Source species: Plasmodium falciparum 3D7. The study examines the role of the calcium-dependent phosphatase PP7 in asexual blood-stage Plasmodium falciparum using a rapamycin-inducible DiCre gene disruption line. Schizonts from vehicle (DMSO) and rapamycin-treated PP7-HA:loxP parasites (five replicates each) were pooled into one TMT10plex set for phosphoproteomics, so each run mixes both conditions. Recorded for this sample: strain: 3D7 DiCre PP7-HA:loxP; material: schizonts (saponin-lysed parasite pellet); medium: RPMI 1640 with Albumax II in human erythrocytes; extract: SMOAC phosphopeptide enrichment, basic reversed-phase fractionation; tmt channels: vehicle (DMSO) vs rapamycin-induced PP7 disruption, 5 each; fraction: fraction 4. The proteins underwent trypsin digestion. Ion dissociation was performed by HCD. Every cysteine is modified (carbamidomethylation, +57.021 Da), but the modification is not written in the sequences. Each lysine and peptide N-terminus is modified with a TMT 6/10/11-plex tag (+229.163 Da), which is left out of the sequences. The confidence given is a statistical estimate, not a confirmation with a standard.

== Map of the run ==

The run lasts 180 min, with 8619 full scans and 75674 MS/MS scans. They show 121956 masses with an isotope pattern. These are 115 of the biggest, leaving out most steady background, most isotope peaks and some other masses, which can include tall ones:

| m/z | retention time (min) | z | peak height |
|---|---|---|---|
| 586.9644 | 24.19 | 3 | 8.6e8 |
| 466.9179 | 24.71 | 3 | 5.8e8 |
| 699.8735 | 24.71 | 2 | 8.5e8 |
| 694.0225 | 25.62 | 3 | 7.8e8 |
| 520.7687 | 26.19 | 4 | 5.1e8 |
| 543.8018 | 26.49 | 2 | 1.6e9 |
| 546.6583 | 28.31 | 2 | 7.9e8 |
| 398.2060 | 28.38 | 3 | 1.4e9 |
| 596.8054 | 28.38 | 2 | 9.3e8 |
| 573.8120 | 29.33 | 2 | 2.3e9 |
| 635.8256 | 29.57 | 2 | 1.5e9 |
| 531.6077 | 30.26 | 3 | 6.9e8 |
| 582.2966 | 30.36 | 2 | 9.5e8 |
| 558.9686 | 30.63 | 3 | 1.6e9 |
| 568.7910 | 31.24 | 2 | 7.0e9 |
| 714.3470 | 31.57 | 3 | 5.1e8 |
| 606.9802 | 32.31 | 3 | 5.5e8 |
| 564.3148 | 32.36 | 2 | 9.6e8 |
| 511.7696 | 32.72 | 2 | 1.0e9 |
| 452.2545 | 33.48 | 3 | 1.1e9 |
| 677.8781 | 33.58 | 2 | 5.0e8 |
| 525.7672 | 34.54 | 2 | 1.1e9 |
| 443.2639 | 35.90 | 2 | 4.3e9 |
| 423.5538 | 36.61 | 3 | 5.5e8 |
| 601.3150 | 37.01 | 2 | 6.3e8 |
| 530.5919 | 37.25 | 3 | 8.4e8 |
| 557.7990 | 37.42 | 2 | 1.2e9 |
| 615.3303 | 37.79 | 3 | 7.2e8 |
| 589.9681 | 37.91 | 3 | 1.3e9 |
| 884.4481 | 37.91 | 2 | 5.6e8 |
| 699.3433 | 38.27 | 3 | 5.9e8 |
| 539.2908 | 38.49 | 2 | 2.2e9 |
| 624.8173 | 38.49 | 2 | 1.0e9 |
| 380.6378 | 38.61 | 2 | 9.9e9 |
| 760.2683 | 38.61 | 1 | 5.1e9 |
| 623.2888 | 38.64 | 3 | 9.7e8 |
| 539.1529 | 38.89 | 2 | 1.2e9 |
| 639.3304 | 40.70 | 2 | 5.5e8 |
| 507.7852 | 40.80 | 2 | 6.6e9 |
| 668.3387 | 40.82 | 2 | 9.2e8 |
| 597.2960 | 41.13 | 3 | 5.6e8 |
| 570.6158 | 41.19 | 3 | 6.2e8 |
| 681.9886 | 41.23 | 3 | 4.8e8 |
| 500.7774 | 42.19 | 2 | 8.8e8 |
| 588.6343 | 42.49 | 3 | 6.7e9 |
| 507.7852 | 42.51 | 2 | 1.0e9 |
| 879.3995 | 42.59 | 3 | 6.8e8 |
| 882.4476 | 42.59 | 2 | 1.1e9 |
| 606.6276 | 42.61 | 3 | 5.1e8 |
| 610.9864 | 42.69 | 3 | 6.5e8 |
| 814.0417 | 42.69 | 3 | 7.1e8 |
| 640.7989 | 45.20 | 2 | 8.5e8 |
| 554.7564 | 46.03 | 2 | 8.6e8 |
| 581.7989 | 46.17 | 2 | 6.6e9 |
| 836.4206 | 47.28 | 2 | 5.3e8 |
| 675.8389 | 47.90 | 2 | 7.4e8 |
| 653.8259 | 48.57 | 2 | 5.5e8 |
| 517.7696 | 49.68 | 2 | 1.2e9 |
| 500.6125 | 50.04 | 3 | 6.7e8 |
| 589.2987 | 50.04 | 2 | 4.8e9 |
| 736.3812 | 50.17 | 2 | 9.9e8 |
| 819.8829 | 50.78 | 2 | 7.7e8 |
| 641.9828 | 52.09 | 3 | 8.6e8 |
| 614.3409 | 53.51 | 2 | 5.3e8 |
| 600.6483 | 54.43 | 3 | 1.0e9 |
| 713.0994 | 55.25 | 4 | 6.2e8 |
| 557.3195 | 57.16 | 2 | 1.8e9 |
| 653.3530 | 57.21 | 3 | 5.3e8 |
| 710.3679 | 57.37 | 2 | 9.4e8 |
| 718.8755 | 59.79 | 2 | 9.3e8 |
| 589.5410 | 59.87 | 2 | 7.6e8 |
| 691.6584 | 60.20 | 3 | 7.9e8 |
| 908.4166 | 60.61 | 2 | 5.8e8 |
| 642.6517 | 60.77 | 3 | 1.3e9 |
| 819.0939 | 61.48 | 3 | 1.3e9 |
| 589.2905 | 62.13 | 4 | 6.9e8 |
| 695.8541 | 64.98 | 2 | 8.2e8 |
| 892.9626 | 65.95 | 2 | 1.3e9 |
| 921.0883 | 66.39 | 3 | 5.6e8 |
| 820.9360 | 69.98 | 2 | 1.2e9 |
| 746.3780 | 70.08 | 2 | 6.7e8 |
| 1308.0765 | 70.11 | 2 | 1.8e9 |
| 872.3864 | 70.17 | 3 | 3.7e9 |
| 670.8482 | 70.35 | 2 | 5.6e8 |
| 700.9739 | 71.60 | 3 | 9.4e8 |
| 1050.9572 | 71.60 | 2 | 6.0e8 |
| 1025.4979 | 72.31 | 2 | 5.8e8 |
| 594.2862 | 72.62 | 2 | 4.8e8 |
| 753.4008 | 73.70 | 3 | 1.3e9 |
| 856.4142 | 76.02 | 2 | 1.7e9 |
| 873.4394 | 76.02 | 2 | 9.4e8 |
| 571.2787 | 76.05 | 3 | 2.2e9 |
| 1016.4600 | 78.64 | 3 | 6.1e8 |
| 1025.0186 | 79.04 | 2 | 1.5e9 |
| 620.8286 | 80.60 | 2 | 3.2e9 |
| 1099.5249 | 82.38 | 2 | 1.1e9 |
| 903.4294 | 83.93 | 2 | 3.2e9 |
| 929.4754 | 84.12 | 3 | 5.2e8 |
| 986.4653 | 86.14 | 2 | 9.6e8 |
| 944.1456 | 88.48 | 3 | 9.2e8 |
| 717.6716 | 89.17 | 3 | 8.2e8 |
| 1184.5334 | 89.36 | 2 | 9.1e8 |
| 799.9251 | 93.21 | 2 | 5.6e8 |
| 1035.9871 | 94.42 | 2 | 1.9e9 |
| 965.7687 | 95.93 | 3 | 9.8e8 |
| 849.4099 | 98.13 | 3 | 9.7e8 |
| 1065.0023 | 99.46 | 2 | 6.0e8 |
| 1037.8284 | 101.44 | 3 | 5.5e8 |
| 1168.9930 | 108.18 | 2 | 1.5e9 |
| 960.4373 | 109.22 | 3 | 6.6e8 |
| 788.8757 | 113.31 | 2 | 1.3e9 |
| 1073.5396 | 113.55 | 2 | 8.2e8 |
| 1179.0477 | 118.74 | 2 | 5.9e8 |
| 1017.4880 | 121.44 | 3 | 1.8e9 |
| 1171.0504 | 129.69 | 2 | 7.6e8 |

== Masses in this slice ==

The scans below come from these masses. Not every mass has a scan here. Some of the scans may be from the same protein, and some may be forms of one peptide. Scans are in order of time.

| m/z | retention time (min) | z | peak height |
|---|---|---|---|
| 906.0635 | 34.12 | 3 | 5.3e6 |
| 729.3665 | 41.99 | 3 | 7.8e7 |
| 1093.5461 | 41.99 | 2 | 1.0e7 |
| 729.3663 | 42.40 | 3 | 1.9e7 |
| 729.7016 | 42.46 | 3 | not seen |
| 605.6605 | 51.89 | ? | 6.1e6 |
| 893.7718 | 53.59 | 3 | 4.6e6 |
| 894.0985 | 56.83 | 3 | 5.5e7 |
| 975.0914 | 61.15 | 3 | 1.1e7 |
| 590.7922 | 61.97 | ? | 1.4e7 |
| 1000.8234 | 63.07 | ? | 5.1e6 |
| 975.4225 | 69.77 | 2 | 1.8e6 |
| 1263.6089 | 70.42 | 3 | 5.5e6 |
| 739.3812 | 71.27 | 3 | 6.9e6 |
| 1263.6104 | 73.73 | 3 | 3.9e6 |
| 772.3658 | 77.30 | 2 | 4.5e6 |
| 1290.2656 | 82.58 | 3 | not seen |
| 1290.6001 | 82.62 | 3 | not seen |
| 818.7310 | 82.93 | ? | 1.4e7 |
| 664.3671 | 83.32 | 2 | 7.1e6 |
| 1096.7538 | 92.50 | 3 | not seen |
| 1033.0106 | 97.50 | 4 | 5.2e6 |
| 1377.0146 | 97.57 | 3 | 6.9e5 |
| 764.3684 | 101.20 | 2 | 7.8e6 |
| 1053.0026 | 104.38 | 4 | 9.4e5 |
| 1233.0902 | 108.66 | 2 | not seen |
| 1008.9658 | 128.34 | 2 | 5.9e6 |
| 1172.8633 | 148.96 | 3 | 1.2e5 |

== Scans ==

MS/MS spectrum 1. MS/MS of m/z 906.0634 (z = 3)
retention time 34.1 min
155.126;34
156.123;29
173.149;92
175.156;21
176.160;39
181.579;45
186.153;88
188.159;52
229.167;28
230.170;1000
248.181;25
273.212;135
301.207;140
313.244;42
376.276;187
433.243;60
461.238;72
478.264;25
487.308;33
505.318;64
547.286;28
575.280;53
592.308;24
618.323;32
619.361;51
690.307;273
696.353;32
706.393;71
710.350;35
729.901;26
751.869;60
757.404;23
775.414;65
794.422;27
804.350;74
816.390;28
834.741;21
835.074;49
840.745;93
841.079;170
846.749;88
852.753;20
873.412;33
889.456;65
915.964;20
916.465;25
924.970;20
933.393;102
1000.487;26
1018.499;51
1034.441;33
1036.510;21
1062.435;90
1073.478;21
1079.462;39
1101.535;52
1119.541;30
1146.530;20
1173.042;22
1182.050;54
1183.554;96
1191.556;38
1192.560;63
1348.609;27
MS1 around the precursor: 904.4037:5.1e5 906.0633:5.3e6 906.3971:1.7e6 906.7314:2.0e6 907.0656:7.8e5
Fragment assignments: y1 +K at 376.276, y2 +E at 505.318, y3 +N at 619.361, y4 +S at 706.393, b1 +A at 301.207, b2 +C at 461.238, b3 +N at 575.280, b4 +D at 690.307, b5 +N at 804.350, b6 +E at 933.393, b7 +E at 1062.435, b8++ +K at 710.350, y2-H2O at 487.308, y5-H3PO4 at 775.414, y6-H3PO4 at 889.456, y7-H3PO4 at 1018.499, b9-H3PO4++ at 751.869, b10-H3PO4++ at 816.390, a1 at 273.212, a2 at 433.243, a3 at 547.286, a7 at 1034.441, precursor-H3PO4+++ at 873.412, intact tag at 230.170
Possible peptides:
  ACNDNEEKT(ph)ENS(ph)SNEK | probable
  ACNDNEEKT(ph)ENSS(ph)NEK | outside chance
The fragments leave the site open.
Protein: Proteasome activator complex subunit 4, putative (PF3D7_0812100, Q8IAV6)

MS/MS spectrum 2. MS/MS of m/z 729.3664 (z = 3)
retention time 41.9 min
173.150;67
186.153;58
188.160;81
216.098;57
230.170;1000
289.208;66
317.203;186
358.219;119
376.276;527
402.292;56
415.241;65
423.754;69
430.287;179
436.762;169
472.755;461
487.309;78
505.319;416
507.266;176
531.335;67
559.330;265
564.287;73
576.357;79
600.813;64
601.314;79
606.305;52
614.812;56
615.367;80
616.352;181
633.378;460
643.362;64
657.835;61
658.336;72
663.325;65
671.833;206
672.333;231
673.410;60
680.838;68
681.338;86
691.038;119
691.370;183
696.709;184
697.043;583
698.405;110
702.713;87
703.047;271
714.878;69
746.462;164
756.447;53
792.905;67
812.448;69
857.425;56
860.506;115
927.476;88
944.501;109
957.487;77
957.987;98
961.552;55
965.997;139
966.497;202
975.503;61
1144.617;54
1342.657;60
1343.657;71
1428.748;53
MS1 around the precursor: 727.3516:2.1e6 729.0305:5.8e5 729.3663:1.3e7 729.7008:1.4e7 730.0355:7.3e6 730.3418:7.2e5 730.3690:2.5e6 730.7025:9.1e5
Fragment assignments: y1 +K at 376.276, y2 +E at 505.319, y3 +Q at 633.378, y4 +I at 746.462, y5 +N at 860.506, y6 +T at 961.552, b1 +S at 317.203, b2 +L at 430.287, b3 +E at 559.330, b4++ +R at 358.219, b5++ +N at 415.241, b6 +D at 944.501, b6++ at 472.755, y2-H2O at 487.309, y3-H2O at 615.367, y3-NH3 at 616.352, y8-H3PO4 at 1144.617, b4-NH3 at 698.405, b5-NH3 at 812.448, b6-NH3 at 927.476, b7-H3PO4++ at 507.266, b8-H3PO4++ at 564.287, b9-H3PO4++ at 614.812, b10-H3PO4 at 1342.657, b10-H3PO4++ at 671.833, a1 at 289.208, a2 at 402.292, a3 at 531.335, precursor-H3PO4+++ at 696.709, internal NT at 216.098, intact tag at 230.170, b10-H3PO4++ iso1 at 672.333, b10-H3PO4 iso1 at 1343.657
Possible peptides:
  SLERNDS(ph)NTNIQEK | secure
Protein: DnaJ protein, putative (PF3D7_1149600, Q8IHM7)

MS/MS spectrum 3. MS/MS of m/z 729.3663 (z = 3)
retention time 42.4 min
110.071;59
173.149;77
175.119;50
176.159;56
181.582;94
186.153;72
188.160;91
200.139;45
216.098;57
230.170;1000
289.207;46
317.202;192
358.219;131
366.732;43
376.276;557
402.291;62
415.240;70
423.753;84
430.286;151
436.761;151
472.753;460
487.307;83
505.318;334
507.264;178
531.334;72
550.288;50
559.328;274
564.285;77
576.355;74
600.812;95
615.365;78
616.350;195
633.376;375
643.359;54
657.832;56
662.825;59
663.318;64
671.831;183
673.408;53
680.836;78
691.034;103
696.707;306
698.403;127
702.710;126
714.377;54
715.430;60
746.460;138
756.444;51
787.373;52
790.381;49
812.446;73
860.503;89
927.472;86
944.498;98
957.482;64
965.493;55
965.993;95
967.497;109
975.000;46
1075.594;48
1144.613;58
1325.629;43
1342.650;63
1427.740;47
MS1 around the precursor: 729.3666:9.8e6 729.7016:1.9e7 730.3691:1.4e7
Same precursor as scan 2. Shared peaks include scan 2's b5++, b6, b6++, y1, y2, y3, y4 and y5.
Fragment assignments: y1 +K at 376.276, y2 +E at 505.318, y3 +Q at 633.376, y4 +I at 746.460, y5 +N at 860.503, y7 +NT at 1075.594, b1 +S at 317.202, b2 +L at 430.286, b3 +E at 559.328, b4 +R at 715.430, b4++ at 358.219, b5++ +N at 415.240, b6 +D at 944.498, b6++ at 472.753, y2-H2O at 487.307, y3-H2O at 615.365, y3-NH3 at 616.350, y8-H3PO4 at 1144.613, b4-NH3 at 698.403, b5-NH3 at 812.446, b6-NH3 at 927.472, b7-H3PO4++ at 507.264, b8-H3PO4++ at 564.285, b10-H3PO4 at 1342.650, b10-H3PO4++ at 671.831, a1 at 289.207, a2 at 402.291, a3 at 531.334, precursor-H3PO4+++ at 696.707, internal NT at 216.098, intact tag at 230.170
Possible peptides:
  SLERNDS(ph)NTNIQEK | secure
Protein: DnaJ protein, putative (PF3D7_1149600, Q8IHM7)

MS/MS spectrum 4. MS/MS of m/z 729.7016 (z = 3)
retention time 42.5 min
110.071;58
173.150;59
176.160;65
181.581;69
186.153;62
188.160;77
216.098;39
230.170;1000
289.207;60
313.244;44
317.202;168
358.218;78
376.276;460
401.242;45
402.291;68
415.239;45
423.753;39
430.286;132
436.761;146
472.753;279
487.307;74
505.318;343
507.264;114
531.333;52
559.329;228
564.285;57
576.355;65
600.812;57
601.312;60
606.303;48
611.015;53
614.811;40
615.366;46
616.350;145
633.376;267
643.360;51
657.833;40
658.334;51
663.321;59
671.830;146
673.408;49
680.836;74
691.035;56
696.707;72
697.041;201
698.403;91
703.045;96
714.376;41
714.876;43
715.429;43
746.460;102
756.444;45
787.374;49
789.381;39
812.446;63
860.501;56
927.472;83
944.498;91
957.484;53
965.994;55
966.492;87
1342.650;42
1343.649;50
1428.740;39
Fragment assignments: y1 +K at 376.276, y2 +E at 505.318, y3 +Q at 633.376, y4 +I at 746.460, y5 +N at 860.501, b1 +S at 317.202, b2 +L at 430.286, b3 +E at 559.329, b4 +R at 715.429, b4++ at 358.218, b5++ +N at 415.239, b6 +D at 944.498, b6++ at 472.753, y2-H2O at 487.307, y3-H2O at 615.366, y3-NH3 at 616.350, b4-NH3 at 698.403, b5-NH3 at 812.446, b6-NH3 at 927.472, b7-H3PO4++ at 507.264, b8-H3PO4++ at 564.285, b9-H3PO4++ at 614.811, b10-H3PO4 at 1342.650, b10-H3PO4++ at 671.830, a1 at 289.207, a2 at 402.291, a3 at 531.333, precursor-H3PO4+++ at 696.707, internal NT at 216.098, intact tag at 230.170, precursor-H3PO4+++ iso1 at 697.041, b10-H3PO4 iso1 at 1343.649
Possible peptides:
  SLERNDS(ph)NTNIQEK with an M+1 precursor | secure
Protein: DnaJ protein, putative (PF3D7_1149600, Q8IHM7)

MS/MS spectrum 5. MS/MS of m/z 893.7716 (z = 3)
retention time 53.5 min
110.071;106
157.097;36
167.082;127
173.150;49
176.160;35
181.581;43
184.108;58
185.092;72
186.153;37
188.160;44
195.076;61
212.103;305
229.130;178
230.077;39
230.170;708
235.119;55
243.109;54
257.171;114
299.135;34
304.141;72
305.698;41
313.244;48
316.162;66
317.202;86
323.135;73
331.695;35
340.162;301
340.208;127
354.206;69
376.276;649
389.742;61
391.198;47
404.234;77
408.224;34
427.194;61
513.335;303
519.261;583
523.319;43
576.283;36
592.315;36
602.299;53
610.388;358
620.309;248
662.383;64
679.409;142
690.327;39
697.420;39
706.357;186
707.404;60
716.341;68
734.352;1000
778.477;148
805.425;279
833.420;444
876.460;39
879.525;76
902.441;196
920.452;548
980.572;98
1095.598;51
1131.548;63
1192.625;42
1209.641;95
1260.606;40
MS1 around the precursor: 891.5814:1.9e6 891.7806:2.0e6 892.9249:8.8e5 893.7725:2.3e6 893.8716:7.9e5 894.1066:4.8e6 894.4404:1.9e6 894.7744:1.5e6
Fragment assignments: y1 +K at 376.276, y2 +H at 513.335, y2++ at 257.171, y3 +P at 610.388, y3++ at 305.698, y5 +VS(ph) at 876.460, b1 +S at 317.202, b2 +S at 404.234, b3 +D at 519.261, b4 +T at 620.309, b5 +N at 734.352, b6 +V at 833.420, b7 +S at 920.452, b9 +PN at 1131.548, y4-H3PO4 at 679.409, y4-H3PO4++ at 340.208, y5-H3PO4 at 778.477, y5-H3PO4++ at 389.742, y6-H3PO4 at 879.525, y7-H3PO4 at 980.572, y8-H3PO4 at 1095.598, y9-H3PO4 at 1209.641, b4-H2O at 602.299, b5-H2O at 716.341, b7-H2O at 902.441, a4 at 592.315, a5 at 706.357, a6 at 805.425, internal SP-CO at 157.097, internal SP-H2O at 167.082, internal PN-CO at 184.108, internal SP at 185.092, internal PN at 212.103, internal ND at 230.077, internal PH at 235.119, internal NQ at 243.109, internal SPN at 299.135, internal PNQ at 340.162, internal SPNQ at 427.194, imm. H at 110.071, intact tag at 230.170
Possible peptides:
  SSDTNVSPNQINDTTVS(ph)PHK | secure
Protein: Proteasome activator complex subunit 4, putative (PF3D7_0812100, Q8IAV6)

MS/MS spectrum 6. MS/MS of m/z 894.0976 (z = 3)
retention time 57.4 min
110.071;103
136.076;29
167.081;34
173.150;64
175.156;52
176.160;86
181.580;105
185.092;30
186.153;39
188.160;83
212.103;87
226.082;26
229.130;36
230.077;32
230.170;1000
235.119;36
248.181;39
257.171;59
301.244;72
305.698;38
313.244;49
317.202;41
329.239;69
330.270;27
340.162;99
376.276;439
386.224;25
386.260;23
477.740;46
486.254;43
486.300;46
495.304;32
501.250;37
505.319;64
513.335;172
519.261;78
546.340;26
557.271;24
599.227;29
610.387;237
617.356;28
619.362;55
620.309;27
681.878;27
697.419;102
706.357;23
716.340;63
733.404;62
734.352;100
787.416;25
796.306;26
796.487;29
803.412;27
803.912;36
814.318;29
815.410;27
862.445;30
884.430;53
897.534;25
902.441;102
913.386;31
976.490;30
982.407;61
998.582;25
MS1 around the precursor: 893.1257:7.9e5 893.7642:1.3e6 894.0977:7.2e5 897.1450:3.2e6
Fragment assignments: y1 +K at 376.276, y2 +H at 513.335, y2++ at 257.171, y3 +P at 610.387, y3++ at 305.698, y4 +S at 697.419, y5 +V at 796.487, y6 +T at 897.534, y7 +T at 998.582, b1 +S at 317.202, b3 +SD at 519.261, b4 +T at 620.309, b5 +N at 734.352, b2-H2O at 386.224, b3-H2O at 501.250, b5-H2O at 716.340, b6-H2O at 815.410, b7-H3PO4 at 902.441, b7-H2O at 982.407, a5 at 706.357, internal PNQ at 340.162, imm. H at 110.071, intact tag at 230.170
Possible peptides:
  SSDTNVS(ph)PNQIN(deam)DTTVSPHK | uncertain
  SSDTNVS(ph)PN(deam)QINDTTVSPHK | outside chance
  SS(ph)DTNVSPNQINDTTVSPHK with an M+1 precursor | outside chance
  SSDTNVS(ph)PNQ(deam)INDTTVSPHK | outside chance
Protein: Proteasome activator complex subunit 4, putative (PF3D7_0812100, Q8IAV6), if the peptide is right

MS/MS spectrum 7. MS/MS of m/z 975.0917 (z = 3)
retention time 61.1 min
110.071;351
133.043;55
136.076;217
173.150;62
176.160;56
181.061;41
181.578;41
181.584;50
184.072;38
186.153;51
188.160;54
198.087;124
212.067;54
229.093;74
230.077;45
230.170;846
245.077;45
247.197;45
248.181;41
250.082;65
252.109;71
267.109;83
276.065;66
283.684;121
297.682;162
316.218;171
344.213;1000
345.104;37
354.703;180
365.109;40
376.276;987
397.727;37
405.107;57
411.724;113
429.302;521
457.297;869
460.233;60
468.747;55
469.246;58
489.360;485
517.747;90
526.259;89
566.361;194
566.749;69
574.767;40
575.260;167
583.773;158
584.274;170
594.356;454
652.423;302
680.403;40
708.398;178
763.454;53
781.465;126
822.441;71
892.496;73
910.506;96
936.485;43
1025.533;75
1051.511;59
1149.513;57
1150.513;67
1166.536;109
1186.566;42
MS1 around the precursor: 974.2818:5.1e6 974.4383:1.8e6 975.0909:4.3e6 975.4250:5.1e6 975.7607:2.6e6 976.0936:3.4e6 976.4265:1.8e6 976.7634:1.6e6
Fragment assignments: y1 +K at 376.276, y2 +I at 489.360, y3 +Y at 652.423, y4 +E at 781.465, y5 +E at 910.506, y6 +D at 1025.533, b1 +N at 344.213, b2 +I at 457.297, b3 +H at 594.356, b3++ at 297.682, b4 +N at 708.398, b4++ at 354.703, b5 +N at 822.441, b5++ at 411.724, b6 +N at 936.485, b6++ at 468.747, b7 +D at 1051.511, b7++ at 526.259, b8 +D at 1166.536, b8++ at 583.773, y4-H2O at 763.454, y5-H2O at 892.496, b6-NH3++ at 460.233, b7-NH3++ at 517.747, b8-NH3 at 1149.513, b8-H2O++ at 574.767, b8-NH3++ at 575.260, a1 at 316.218, a2 at 429.302, a3 at 566.361, a4 at 680.403, internal NN at 229.093, internal ND at 230.077, internal DE at 245.077, internal HN at 252.109, internal CD at 276.065, internal NDD at 345.104, internal CDE at 405.107, imm. H at 110.071, imm. C(cam) at 133.043, imm. Y at 136.076, intact tag at 230.170, b6++ iso1 at 469.246, b8++ iso1 at 584.274, b8-NH3 iso1 at 1150.513
Possible peptides:
  NIHNNNDDYNT(ph)NCDEEYIK | uncertain
  NIHNNNDDY(ph)NTNCDEEYIK | uncertain
The fragments leave the site open.
Protein: Proteasome activator complex subunit 4, putative (PF3D7_0812100, Q8IAV6)

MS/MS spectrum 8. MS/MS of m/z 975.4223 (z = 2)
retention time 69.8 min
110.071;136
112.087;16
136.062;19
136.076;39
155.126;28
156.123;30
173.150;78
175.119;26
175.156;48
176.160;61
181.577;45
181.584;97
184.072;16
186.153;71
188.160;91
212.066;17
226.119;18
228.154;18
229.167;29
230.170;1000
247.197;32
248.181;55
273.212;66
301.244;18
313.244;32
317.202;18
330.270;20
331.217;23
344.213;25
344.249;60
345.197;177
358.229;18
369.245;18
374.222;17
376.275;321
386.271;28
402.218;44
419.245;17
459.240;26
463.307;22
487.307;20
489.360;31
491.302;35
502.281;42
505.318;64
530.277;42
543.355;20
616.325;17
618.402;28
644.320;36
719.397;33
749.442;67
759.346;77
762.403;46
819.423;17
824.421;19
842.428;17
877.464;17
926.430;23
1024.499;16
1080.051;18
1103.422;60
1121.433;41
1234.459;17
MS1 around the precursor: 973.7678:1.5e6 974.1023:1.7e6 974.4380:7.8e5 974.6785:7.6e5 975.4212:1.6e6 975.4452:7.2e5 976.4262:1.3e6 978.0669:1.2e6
Fragment assignments: y1 +K at 376.275, y2 +E at 505.318, y3 +L at 618.402, y4 +M at 749.442, y6 +CD at 1024.499, b1 +D at 345.197, b2 +G at 402.218, b3 +Q at 530.277, b4 +N at 644.320, b5 +D at 759.346, y2-H2O at 487.307, b8-H3PO4 at 1103.422, b9-H3PO4 at 1234.459, a1 at 317.202, a2 at 374.222, a3 at 502.281, a4 at 616.325, precursor-H3PO4++ at 926.430, intact tag at 230.170
Possible peptides:
  DGQNDS(ph)CDMLEK | secure
Protein: Proteasome activator complex subunit 4, putative (PF3D7_0812100, Q8IAV6)

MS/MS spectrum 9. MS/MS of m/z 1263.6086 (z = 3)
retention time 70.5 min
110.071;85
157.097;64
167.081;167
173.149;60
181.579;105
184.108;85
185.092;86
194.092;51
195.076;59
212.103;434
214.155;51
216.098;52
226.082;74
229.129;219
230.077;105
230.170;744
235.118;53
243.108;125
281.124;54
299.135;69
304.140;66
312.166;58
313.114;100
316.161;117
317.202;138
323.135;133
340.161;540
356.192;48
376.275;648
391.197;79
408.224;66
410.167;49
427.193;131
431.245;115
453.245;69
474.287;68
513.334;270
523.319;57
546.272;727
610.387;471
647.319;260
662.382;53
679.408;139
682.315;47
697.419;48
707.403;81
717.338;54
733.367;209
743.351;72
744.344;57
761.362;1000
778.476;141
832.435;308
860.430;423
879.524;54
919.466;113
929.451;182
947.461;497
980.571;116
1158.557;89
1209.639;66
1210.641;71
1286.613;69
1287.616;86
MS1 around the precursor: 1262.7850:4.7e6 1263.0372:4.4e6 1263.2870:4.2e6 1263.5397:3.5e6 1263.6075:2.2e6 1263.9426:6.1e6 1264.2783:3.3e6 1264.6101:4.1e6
Fragment assignments: y1 +K at 376.275, y2 +H at 513.334, y3 +P at 610.387, b1 +S at 317.202, b2 +N at 431.245, b3 +D at 546.272, b4 +T at 647.319, b5 +N at 761.362, b6 +V at 860.430, b7 +S at 947.461, b9 +PN at 1158.557, b10 +Q at 1286.613, y4-H3PO4 at 679.408, y5-H3PO4 at 778.476, y6-H3PO4 at 879.524, y7-H3PO4 at 980.571, y9-H3PO4 at 1209.639, b5-H2O at 743.351, b7-H2O at 929.451, a5 at 733.367, a6 at 832.435, a7 at 919.466, internal SP-CO at 157.097, internal SP-H2O at 167.081, internal PN-CO at 184.108, internal SP at 185.092, internal PN at 212.103, internal TN at 216.098, internal ND at 230.077, internal PH at 235.118, internal NQ at 243.108, internal SPN-H2O at 281.124, internal SPN at 299.135, internal PNQ at 340.161, internal NQI at 356.192, internal SPNQ at 427.193, internal PNQI at 453.245, internal PNQIND at 682.315, imm. H at 110.071, intact tag at 230.170, y9-H3PO4 iso1 at 1210.641, b10 iso1 at 1287.616
Possible peptides:
  SNDTNVSPNQINDTNVSPNQINDTTVS(ph)PHK | secure
Protein: Proteasome activator complex subunit 4, putative (PF3D7_0812100, Q8IAV6)

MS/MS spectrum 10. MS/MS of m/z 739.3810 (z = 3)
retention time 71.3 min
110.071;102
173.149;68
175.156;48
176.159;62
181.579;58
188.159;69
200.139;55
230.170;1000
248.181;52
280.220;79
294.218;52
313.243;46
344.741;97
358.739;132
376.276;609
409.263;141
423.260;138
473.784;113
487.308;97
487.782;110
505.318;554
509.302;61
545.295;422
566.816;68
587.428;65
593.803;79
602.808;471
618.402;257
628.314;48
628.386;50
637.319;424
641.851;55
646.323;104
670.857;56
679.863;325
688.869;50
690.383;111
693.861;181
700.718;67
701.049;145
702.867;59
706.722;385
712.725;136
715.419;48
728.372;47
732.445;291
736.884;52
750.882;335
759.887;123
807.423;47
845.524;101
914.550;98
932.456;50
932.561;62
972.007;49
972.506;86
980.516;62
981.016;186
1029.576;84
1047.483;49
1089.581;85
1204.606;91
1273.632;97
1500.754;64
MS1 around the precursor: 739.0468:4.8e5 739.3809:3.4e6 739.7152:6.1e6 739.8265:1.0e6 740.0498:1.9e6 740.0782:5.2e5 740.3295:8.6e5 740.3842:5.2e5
Fragment assignments: y1 +K at 376.276, y2 +E at 505.318, y3 +I at 618.402, y4 +N at 732.445, b1 +K at 587.428, b1++ at 294.218, b2++ +E at 358.739, b3++ +E at 423.260, b4++ +E at 487.782, b5 +D at 1089.581, b5++ at 545.295, b6 +D at 1204.606, b6++ at 602.808, y2-H2O at 487.308, y4-NH3 at 715.419, y6-H3PO4 at 914.550, y7-H3PO4 at 1029.576, b6-H2O++ at 593.803, b7-H3PO4 at 1273.632, b7-H3PO4++ at 637.319, b8-H3PO4++ at 693.861, b9-H3PO4 at 1500.754, b9-H3PO4++ at 750.882, b10-H3PO4++ at 807.423, precursor-H3PO4+++ at 706.722, intact tag at 230.170
Possible peptides:
  KEEEDDS(ph)LNIEK | secure
Protein: Exonuclease V, mitochondrial, putative (PF3D7_1458700, Q8IKP4)

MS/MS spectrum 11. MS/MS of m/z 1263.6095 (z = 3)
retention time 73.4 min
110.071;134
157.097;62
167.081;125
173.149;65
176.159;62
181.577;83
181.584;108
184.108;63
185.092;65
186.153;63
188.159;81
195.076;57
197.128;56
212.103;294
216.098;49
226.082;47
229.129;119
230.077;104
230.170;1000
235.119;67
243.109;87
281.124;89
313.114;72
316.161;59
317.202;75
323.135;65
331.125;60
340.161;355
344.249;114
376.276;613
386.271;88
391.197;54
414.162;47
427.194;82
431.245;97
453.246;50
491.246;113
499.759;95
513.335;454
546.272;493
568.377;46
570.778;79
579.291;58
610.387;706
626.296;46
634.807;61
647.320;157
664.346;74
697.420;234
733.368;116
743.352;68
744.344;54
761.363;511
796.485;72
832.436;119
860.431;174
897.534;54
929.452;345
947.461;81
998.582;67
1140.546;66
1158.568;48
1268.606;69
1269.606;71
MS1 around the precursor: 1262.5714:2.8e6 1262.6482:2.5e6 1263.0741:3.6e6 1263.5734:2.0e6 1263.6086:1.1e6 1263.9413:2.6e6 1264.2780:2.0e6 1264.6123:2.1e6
Same precursor as scan 9, but 3 min later. A modification may sit on another residue here, which would move the fragments between the two sites. Shared peaks include that scan's b2, b3, b4, b5, b6, y1, y2 and y3.
Fragment assignments: y1 +K at 376.276, y2 +H at 513.335, y3 +P at 610.387, y4 +S at 697.420, y5 +V at 796.485, y6 +T at 897.534, y7 +T at 998.582, b1 +S at 317.202, b2 +N at 431.245, b3 +D at 546.272, b4 +T at 647.320, b5 +N at 761.363, b6 +V at 860.431, b5-H2O at 743.352, b7-H3PO4 at 929.452, b9-H3PO4 at 1140.546, b10-H3PO4 at 1268.606, a5 at 733.368, a6 at 832.436, internal SP-CO at 157.097, internal SP-H2O at 167.081, internal PN-CO at 184.108, internal SP at 185.092, internal PN at 212.103, internal TN at 216.098, internal ND at 230.077, internal PH at 235.119, internal NQ at 243.109, internal NDT-H2O at 313.114, internal NDT at 331.125, internal PNQ at 340.161, internal SPNQ at 427.194, internal PNQI at 453.246, imm. H at 110.071, intact tag at 230.170, b10-H3PO4 iso1 at 1269.606
Possible peptides:
  SNDTNVS(ph)PNQINDTNVSPNQINDTTVSPHK | probable
  SNDTNVSPNQINDTNVS(ph)PNQINDTTVSPHK | outside chance
The fragments leave the site open.
Protein: Proteasome activator complex subunit 4, putative (PF3D7_0812100, Q8IAV6)

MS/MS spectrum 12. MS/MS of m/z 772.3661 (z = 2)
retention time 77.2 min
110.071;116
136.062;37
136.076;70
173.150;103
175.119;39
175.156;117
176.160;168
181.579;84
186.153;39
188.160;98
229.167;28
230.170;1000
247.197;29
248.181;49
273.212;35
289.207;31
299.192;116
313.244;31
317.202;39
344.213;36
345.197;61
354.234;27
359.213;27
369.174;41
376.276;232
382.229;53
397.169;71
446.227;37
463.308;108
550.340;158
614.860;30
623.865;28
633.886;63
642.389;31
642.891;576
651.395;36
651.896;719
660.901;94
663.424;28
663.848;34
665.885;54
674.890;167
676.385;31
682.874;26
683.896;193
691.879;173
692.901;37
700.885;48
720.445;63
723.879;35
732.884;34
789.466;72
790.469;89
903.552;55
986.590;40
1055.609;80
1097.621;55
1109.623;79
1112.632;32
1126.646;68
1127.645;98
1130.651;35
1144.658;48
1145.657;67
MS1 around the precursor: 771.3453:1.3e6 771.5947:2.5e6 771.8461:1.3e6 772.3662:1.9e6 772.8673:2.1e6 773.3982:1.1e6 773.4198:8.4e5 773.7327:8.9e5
Fragment assignments: y1 +K at 376.276, y2 +S at 463.308, y3 +S at 550.340, y4 +I at 663.424, y5 +G at 720.445, b1 +S(ph) at 397.169, y6-H3PO4 at 789.466, b2-H3PO4 at 446.227, a1 at 369.174, intact tag at 230.170
Possible peptides:
  S(ph)M(ox)IS(ph)GISSK | probable
Protein: Plasma membrane resident transporter 1 (PMRT1, Q8II12)

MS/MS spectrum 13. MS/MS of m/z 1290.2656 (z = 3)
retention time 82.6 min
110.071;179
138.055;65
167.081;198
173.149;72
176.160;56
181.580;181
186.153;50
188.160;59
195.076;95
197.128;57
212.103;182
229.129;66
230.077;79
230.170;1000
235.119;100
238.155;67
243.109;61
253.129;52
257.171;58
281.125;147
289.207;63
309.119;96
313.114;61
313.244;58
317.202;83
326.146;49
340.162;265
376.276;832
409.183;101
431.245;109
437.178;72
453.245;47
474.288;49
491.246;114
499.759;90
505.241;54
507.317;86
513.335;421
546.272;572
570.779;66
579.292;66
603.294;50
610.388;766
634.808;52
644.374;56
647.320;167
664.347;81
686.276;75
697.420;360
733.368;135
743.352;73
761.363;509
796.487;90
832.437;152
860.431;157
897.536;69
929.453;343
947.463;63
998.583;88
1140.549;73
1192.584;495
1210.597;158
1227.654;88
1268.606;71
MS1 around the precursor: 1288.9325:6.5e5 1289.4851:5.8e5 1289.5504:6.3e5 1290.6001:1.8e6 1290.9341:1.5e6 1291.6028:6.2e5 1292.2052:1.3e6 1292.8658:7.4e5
Compared with scan 11, the neutral mass is about 79.97 Da heavier. Recurring here: scan 11's b6, y1, y2, y3, y4, y5, y6 and y7.
Fragment assignments: y1 +K at 376.276, y2 +H at 513.335, y2++ at 257.171, y3 +P at 610.388, y4 +S at 697.420, y5 +V at 796.487, y6 +T at 897.536, y7 +T at 998.583, y9 +ND at 1227.654, b1 +S at 317.202, b2 +N at 431.245, b3 +D at 546.272, b4 +T at 647.320, b5 +N at 761.363, b6 +V at 860.431, b5-H2O at 743.352, b7-H3PO4 at 929.453, b9-H3PO4 at 1140.549, b10-H3PO4 at 1268.606, a1 at 289.207, a5 at 733.368, a6 at 832.437, internal PN at 212.103, internal ND at 230.077, internal PH at 235.119, internal NQ at 243.109, internal PNQ at 340.162, internal PNQI at 453.245, imm. H at 110.071, intact tag at 230.170
Possible peptides:
  SNDTNVS(ph)PNQINDTNVS(ph)PNQINDTTVSPHK | favoured
  SNDTNVS(ph)PNQINDT(ph)NVSPNQINDTTVSPHK | outside chance
The fragments leave the site open.
Protein: Proteasome activator complex subunit 4, putative (PF3D7_0812100, Q8IAV6)

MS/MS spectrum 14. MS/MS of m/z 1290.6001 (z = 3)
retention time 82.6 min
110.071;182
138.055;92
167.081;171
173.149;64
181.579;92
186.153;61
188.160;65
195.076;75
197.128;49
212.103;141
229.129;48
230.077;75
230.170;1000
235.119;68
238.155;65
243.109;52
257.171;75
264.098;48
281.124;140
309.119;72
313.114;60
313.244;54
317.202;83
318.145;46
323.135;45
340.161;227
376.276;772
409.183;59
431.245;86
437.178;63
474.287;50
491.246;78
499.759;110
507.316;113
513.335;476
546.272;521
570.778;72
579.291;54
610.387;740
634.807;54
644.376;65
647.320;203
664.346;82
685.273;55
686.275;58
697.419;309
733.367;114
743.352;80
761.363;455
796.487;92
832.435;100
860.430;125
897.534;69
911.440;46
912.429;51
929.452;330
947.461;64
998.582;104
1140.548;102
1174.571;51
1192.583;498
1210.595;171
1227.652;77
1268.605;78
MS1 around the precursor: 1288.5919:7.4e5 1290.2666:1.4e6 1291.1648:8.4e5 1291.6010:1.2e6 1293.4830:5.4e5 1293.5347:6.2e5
Fragment assignments: y1 +K at 376.276, y2 +H at 513.335, y2++ at 257.171, y3 +P at 610.387, y4 +S at 697.419, y5 +V at 796.487, y6 +T at 897.534, y7 +T at 998.582, y9 +ND at 1227.652, b1 +S at 317.202, b2 +N at 431.245, b3 +D at 546.272, b4 +T at 647.320, b5 +N at 761.363, b6 +V at 860.430, b5-H2O at 743.352, b7-H3PO4 at 929.452, b9-H3PO4 at 1140.548, b10-H3PO4 at 1268.605, a5 at 733.367, a6 at 832.435, internal PN at 212.103, internal ND at 230.077, internal PH at 235.119, internal NQ at 243.109, internal PNQ at 340.161, imm. H at 110.071, intact tag at 230.170
Possible peptides:
  SNDTNVS(ph)PNQINDTNVS(ph)PNQINDTTVSPHK with an M+1 precursor | favoured
  SNDTNVS(ph)PNQINDT(ph)NVSPNQINDTTVSPHK with an M+1 precursor | outside chance
The fragments leave the site open.
Protein: Proteasome activator complex subunit 4, putative (PF3D7_0812100, Q8IAV6)

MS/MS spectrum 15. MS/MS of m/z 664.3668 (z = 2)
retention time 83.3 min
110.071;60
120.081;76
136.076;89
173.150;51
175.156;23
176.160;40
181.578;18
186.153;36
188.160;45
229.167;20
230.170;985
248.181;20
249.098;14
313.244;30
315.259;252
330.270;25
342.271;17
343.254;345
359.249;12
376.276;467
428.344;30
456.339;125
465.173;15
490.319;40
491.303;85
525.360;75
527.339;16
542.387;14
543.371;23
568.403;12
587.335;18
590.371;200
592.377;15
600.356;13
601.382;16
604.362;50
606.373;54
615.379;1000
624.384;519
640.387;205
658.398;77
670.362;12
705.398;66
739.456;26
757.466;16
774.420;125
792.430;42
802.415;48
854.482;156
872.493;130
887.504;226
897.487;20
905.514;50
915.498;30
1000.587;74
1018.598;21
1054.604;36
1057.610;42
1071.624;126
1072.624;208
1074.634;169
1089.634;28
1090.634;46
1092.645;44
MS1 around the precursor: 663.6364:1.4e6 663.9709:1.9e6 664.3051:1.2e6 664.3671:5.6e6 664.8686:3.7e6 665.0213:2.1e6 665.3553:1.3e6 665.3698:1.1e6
Fragment assignments: y1 +K at 376.276, y2 +D at 491.303, y3 +V at 590.371, y4 +D at 705.398, b1 +I at 343.254, b2 +L at 456.339, y1-NH3 at 359.249, y5-H3PO4 at 774.420, y6-H3PO4 at 887.504, b3-H3PO4 at 525.360, b4-H3PO4 at 640.387, b5-H3PO4 at 739.456, b6-H3PO4 at 854.482, a1 at 315.259, a2 at 428.344, precursor-H3PO4++ at 615.379, intact tag at 230.170
Possible peptides:
  ILS(ph)DVDK | uncertain
  IIS(ph)DVDK | uncertain
I/L variants: identical fragment masses.
Protein: Plasmepsin IX (PMIX, Q8ILG2)

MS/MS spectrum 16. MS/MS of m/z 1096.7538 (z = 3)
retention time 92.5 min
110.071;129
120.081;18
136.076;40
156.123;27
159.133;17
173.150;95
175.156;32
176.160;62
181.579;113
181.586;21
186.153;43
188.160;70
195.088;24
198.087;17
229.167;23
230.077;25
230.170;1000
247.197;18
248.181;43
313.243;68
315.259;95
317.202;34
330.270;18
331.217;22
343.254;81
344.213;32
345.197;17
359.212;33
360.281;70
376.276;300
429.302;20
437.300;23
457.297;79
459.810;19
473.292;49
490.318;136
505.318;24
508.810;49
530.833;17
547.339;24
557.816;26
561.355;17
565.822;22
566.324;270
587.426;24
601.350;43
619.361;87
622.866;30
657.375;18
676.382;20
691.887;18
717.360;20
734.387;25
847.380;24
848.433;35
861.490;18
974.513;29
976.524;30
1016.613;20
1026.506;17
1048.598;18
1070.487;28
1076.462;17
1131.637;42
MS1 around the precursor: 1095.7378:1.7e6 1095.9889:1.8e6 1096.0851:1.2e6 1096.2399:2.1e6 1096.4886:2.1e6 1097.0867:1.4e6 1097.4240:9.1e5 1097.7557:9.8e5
Fragment assignments: none
Possible peptides: unknown

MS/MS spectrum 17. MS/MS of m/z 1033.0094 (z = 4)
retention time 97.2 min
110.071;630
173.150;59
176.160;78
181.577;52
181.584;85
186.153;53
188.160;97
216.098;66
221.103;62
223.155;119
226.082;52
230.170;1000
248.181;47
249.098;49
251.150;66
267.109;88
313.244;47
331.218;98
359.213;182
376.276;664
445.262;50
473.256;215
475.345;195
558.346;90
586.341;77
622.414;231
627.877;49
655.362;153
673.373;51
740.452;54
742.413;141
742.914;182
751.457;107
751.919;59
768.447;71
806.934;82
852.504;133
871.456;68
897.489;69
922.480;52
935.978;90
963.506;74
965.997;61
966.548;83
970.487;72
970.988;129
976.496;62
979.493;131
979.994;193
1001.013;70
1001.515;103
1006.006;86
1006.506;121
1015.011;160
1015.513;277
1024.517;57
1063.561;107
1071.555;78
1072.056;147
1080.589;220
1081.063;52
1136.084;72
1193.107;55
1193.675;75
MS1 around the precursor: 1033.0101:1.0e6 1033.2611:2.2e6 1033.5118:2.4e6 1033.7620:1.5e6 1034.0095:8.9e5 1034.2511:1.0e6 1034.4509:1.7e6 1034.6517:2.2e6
Fragment assignments: y1 +K at 376.276, y2 +V at 475.345, y3 +F at 622.414, y4 +E at 751.457, y5 +T at 852.504, y6 +N at 966.548, y7 +N at 1080.589, y8 +I at 1193.675, y17++ at 1081.063, b1 +E at 359.213, b2 +N at 473.256, b3 +I at 586.341, y7-NH3 at 1063.561, y17-H2O++ at 1072.056, b4-H3PO4 at 655.362, b5-H3PO4 at 768.447, b6-H3PO4 at 897.489, b7-H3PO4++ at 627.877, b9-H3PO4++ at 742.413, b10-H3PO4++ at 806.934, b11-H3PO4++ at 871.456, b12-H3PO4++ at 935.978, b13-H3PO4++ at 979.493, b14-H3PO4++ at 1015.011, b15-H3PO4++ at 1071.555, a1 at 331.218, a2 at 445.262, a3 at 558.346, internal NT at 216.098, internal HI-CO at 223.155, internal EH-H2O at 249.098, internal HI at 251.150, internal EH at 267.109, imm. H at 110.071, intact tag at 230.170, b9-H3PO4++ iso1 at 742.914, b13-H3PO4++ iso1 at 979.994, b14-H3PO4++ iso1 at 1015.513
Possible peptides:
  ENIS(ph)IEKNDEEESAIQNTSEHINNTEFVK | secure
Protein: Proteasome activator complex subunit 4, putative (PF3D7_0812100, Q8IAV6)

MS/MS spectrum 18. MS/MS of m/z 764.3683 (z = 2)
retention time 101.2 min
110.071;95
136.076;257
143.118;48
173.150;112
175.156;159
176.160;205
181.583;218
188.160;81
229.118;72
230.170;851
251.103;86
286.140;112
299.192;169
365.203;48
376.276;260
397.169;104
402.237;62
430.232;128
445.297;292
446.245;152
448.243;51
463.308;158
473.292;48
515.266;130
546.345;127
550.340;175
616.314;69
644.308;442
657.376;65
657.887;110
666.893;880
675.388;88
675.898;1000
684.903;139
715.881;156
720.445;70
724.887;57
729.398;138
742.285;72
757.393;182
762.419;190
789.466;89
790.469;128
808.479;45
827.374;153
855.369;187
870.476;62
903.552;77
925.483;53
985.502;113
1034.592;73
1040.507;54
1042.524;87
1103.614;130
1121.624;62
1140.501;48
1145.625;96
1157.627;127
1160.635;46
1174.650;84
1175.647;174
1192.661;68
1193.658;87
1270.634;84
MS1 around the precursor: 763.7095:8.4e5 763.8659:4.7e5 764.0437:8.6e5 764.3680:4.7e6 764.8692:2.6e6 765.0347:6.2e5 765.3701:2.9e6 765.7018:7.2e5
Compared with scan 12, the neutral mass is about 16.00 Da lighter. Recurring here: scan 12's b1, y1, y2, y3 and y5.
Fragment assignments: y1 +K at 376.276, y2 +S at 463.308, y3 +S at 550.340, y5 +GI at 720.445, b1 +S(ph) at 397.169, y2-H2O at 445.297, y6-H3PO4 at 789.466, b2-H3PO4 at 430.232, intact tag at 230.170
Possible peptides:
  S(ph)MIS(ph)GISSK | probable
Protein: Plasma membrane resident transporter 1 (PMRT1, Q8II12)

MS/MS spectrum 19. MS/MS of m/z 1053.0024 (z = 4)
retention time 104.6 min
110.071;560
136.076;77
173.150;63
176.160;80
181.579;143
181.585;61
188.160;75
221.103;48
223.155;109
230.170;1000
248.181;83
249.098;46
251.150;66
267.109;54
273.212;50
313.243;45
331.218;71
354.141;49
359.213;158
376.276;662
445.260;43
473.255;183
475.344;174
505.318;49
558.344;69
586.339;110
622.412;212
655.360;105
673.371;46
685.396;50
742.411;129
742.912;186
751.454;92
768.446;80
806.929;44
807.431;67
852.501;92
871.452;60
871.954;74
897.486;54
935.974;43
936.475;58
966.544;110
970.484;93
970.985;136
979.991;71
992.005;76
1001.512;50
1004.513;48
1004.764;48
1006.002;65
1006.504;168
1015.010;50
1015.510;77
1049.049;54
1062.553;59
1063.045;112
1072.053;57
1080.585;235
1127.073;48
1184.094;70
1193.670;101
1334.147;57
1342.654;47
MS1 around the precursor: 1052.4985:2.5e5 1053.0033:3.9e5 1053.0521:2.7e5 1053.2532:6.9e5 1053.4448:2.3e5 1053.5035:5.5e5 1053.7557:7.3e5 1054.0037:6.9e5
Compared with scan 17, this peptide measures about 79.97 Da heavier. Shared peaks include that scan's y1, y2, y3, y4, y5, y6, y7 and y8.
Fragment assignments: y1 +K at 376.276, y2 +V at 475.344, y3 +F at 622.412, y4 +E at 751.454, y5 +T at 852.501, y6 +N at 966.544, y7 +N at 1080.585, y8 +I at 1193.670, b1 +E at 359.213, b2 +N at 473.255, b3 +I at 586.339, y14-H3PO4++ at 936.475, y17-H3PO4++ at 1072.053, b4-H3PO4 at 655.360, b5-H3PO4 at 768.446, b6-H3PO4 at 897.486, b9-H3PO4++ at 742.411, b10-H3PO4++ at 806.929, b11-H3PO4++ at 871.452, b12-H3PO4++ at 935.974, b14-H3PO4++ at 1015.010, a1 at 331.218, a2 at 445.260, a3 at 558.344, internal HI-CO at 223.155, internal EH-H2O at 249.098, internal HI at 251.150, internal EH at 267.109, imm. H at 110.071, intact tag at 230.170, b9-H3PO4++ iso1 at 742.912, b10-H3PO4++ iso1 at 807.431, b11-H3PO4++ iso1 at 871.954, b14-H3PO4++ iso1 at 1015.510
Possible peptides:
  ENIS(ph)IEKNDEEESAIQNTS(ph)EHINNTEFVK | uncertain
  ENIS(ph)IEKNDEEESAIQNT(ph)SEHINNTEFVK | uncertain
The fragments leave the site open.
Protein: Proteasome activator complex subunit 4, putative (PF3D7_0812100, Q8IAV6)

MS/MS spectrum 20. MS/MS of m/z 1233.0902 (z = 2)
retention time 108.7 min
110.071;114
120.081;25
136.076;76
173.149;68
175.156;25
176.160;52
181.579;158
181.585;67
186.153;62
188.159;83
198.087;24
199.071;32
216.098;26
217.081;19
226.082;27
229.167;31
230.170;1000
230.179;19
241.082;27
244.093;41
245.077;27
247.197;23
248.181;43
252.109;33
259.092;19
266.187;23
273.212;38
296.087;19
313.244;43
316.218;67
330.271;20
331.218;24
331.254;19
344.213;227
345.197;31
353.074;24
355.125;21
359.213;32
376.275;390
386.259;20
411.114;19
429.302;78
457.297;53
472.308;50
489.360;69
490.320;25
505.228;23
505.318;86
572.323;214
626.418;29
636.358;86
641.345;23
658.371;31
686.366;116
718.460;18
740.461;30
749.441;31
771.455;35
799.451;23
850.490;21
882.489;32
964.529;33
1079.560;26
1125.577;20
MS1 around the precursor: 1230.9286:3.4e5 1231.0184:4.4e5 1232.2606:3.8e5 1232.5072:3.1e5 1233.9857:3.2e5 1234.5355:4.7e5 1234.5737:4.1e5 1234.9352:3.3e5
Fragment assignments: y1 +K at 376.275, y2 +E at 505.318, y3 +M at 636.358, y4 +L at 749.441, y5 +T at 850.490, y6 +N at 964.529, y7 +D at 1079.560, b1 +N at 344.213, b2 +I at 457.297, b3 +D at 572.323, b4 +N at 686.366, b5 +I at 799.451, b6-H3PO4 at 882.489, b8-H3PO4 at 1125.577, a1 at 316.218, a2 at 429.302, a4 at 658.371, a5 at 771.455, imm. Y at 136.076, intact tag at 230.170
Possible peptides:
  NIDNIT(ph)NEYDNTLMEK | probable
  NIDNITNEY(ph)DNTLMEK | outside chance
The fragments leave the site open.
Protein: Proteasome activator complex subunit 4, putative (PF3D7_0812100, Q8IAV6)

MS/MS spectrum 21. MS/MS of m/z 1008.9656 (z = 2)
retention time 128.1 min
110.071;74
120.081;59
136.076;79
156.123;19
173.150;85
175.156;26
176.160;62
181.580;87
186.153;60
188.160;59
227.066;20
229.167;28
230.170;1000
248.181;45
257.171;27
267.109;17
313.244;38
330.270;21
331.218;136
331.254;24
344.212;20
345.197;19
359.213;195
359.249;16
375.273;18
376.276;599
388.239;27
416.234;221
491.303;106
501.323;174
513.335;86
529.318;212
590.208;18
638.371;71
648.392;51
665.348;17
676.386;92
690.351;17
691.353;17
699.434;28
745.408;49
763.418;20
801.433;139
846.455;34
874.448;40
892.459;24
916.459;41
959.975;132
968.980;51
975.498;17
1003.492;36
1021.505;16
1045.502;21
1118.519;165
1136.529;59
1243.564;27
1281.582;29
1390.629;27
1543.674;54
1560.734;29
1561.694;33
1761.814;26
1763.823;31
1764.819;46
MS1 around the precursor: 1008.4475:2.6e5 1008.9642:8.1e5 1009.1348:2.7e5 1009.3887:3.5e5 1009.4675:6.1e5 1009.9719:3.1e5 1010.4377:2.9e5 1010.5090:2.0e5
Fragment assignments: y1 +K at 376.276, y2 +D at 491.303, y3 +F at 638.371, y4 +Y at 801.433, y5 +D at 916.459, y6 +E at 1045.502, b1 +E at 359.213, b2 +G at 416.234, b3 +L at 529.318, b4 +F at 676.386, y1-NH3 at 359.249, y8-H3PO4 at 1243.564, y9-H3PO4 at 1390.629, y11-H3PO4 at 1560.734, b5-H3PO4 at 745.408, b6-H3PO4 at 874.448, b7-H3PO4 at 1003.492, b8-H3PO4 at 1118.519, b9-H3PO4 at 1281.582, b11-H3PO4 at 1543.674, a1 at 331.218, a2 at 388.239, a3 at 501.323, a4 at 648.392, precursor-H3PO4++ at 959.975, imm. F at 120.081, imm. Y at 136.076, intact tag at 230.170
Possible peptides:
  EGLFS(ph)EEDYFDK | secure
Protein: Proteasome activator complex subunit 4, putative (PF3D7_0812100, Q8IAV6)

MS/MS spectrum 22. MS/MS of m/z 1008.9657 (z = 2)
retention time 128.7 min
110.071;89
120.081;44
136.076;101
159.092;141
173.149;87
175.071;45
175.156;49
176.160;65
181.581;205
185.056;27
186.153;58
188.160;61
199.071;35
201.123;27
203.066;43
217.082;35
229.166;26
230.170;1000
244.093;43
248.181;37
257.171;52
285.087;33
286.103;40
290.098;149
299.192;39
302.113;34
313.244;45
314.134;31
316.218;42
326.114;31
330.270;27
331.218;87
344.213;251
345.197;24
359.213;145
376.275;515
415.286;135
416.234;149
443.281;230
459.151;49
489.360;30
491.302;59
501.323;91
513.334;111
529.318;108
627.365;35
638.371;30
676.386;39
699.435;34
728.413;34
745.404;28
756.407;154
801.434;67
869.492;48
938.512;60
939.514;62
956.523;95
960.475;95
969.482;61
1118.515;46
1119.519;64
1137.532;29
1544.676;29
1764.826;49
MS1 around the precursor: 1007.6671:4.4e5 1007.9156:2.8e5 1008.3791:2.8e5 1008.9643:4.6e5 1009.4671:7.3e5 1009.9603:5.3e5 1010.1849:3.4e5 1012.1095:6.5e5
Same precursor as scan 21. The peaks in common include that scan's b1, b2, b3, b4, y1, y2, y3 and y4.
Fragment assignments: y1 +K at 376.275, y2 +D at 491.302, y3 +F at 638.371, y4 +Y at 801.434, b1 +E at 359.213, b2 +G at 416.234, b3 +L at 529.318, b4 +F at 676.386, b5-H3PO4 at 745.404, b8-H3PO4 at 1118.515, a1 at 331.218, a3 at 501.323, imm. F at 120.081, imm. Y at 136.076, intact tag at 230.170
Possible peptides:
  EGLFS(ph)EEDYFDK | secure
Protein: Proteasome activator complex subunit 4, putative (PF3D7_0812100, Q8IAV6)

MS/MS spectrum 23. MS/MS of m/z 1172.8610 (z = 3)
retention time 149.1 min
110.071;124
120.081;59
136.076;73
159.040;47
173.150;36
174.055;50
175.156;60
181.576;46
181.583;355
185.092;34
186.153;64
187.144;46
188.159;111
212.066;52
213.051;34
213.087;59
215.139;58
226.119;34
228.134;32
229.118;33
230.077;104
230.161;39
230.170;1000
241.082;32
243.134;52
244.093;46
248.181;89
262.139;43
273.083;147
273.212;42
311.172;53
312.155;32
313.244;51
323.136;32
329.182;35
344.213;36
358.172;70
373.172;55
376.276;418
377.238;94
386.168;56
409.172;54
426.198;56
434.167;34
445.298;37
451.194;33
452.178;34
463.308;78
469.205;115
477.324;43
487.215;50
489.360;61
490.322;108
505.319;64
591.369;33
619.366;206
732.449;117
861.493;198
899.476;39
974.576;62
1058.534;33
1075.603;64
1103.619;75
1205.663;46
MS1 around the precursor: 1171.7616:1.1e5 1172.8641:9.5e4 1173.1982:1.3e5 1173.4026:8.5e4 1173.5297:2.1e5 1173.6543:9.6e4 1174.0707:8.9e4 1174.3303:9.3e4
Fragment assignments: none
Possible peptides: unassigned

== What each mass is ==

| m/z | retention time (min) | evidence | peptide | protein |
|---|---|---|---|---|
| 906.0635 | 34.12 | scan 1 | ACNDNEEKT(ph)ENS(ph)SNEK (site uncertain) | Proteasome activator complex subunit 4, putative (Q8IAV6) |
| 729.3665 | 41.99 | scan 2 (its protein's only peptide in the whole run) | SLERNDS(ph)NTNIQEK | DnaJ protein, putative (Q8IHM7) (rests on one peptide) |
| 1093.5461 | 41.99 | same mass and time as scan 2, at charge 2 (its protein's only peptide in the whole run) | SLERNDS(ph)NTNIQEK | DnaJ protein, putative (Q8IHM7) (rests on one peptide) |
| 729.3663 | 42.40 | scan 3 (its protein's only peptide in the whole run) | SLERNDS(ph)NTNIQEK | DnaJ protein, putative (Q8IHM7) (rests on one peptide) |
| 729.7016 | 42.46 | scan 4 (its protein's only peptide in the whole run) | SLERNDS(ph)NTNIQEK with an M+1 precursor | DnaJ protein, putative (Q8IHM7) (rests on one peptide) |
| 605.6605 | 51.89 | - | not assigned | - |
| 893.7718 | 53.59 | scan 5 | SSDTNVSPNQINDTTVS(ph)PHK | Proteasome activator complex subunit 4, putative (Q8IAV6) |
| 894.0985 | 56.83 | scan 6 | SSDTNVS(ph)PNQIN(deam)DTTVSPHK (only a guess) | Proteasome activator complex subunit 4, putative (Q8IAV6), if the peptide is right |
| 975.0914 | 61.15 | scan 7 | NIHNNNDDYNT(ph)NCDEEYIK (site uncertain) | Proteasome activator complex subunit 4, putative (Q8IAV6) |
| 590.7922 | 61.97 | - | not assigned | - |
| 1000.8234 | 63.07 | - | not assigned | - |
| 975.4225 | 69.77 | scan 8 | DGQNDS(ph)CDMLEK | Proteasome activator complex subunit 4, putative (Q8IAV6) |
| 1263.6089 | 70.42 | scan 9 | SNDTNVSPNQINDTNVSPNQINDTTVS(ph)PHK | Proteasome activator complex subunit 4, putative (Q8IAV6) |
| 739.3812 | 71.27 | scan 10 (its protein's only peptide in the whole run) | KEEEDDS(ph)LNIEK | Exonuclease V, mitochondrial, putative (Q8IKP4) (rests on one peptide) |
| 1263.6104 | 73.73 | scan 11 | SNDTNVS(ph)PNQINDTNVSPNQINDTTVSPHK (site uncertain) | Proteasome activator complex subunit 4, putative (Q8IAV6) |
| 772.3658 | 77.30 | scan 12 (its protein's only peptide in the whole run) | S(ph)M(ox)IS(ph)GISSK | PMRT1 (rests on one peptide) |
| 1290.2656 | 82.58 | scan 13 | SNDTNVS(ph)PNQINDTNVS(ph)PNQINDTTVSPHK (site uncertain) | Proteasome activator complex subunit 4, putative (Q8IAV6) |
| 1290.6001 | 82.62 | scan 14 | SNDTNVS(ph)PNQINDTNVS(ph)PNQINDTTVSPHK with an M+1 precursor (site uncertain) | Proteasome activator complex subunit 4, putative (Q8IAV6) |
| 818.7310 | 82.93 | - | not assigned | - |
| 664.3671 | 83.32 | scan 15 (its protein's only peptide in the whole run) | ILS(ph)DVDK (I or L uncertain) | PMIX (rests on one peptide) |
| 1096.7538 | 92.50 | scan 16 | not assigned | - |
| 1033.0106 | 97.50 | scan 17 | ENIS(ph)IEKNDEEESAIQNTSEHINNTEFVK | Proteasome activator complex subunit 4, putative (Q8IAV6) |
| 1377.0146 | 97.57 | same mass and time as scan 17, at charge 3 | ENIS(ph)IEKNDEEESAIQNTSEHINNTEFVK | Proteasome activator complex subunit 4, putative (Q8IAV6) |
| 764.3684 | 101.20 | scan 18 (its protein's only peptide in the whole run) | S(ph)MIS(ph)GISSK | PMRT1 (rests on one peptide) |
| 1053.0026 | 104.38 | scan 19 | ENIS(ph)IEKNDEEESAIQNTS(ph)EHINNTEFVK (site uncertain) | Proteasome activator complex subunit 4, putative (Q8IAV6) |
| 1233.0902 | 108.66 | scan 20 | NIDNIT(ph)NEYDNTLMEK (site uncertain) | Proteasome activator complex subunit 4, putative (Q8IAV6) |
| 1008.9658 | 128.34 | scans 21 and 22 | EGLFS(ph)EEDYFDK | Proteasome activator complex subunit 4, putative (Q8IAV6) |
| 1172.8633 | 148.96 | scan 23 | not assigned | - |

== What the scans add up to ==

- Scans 1, 5, 7, 8, 9, 11, 13, 14, 17, 19, 20, 21 and 22: 8 peptides of Proteasome activator complex subunit 4, putative (PF3D7_0812100, Q8IAV6). These scans cover residues 328-339, 355-373, 383-394, 400-415, 1282-1331, 1481-1496 and 1699-1727 of its 2651 residues. Scan 6 may belong here too.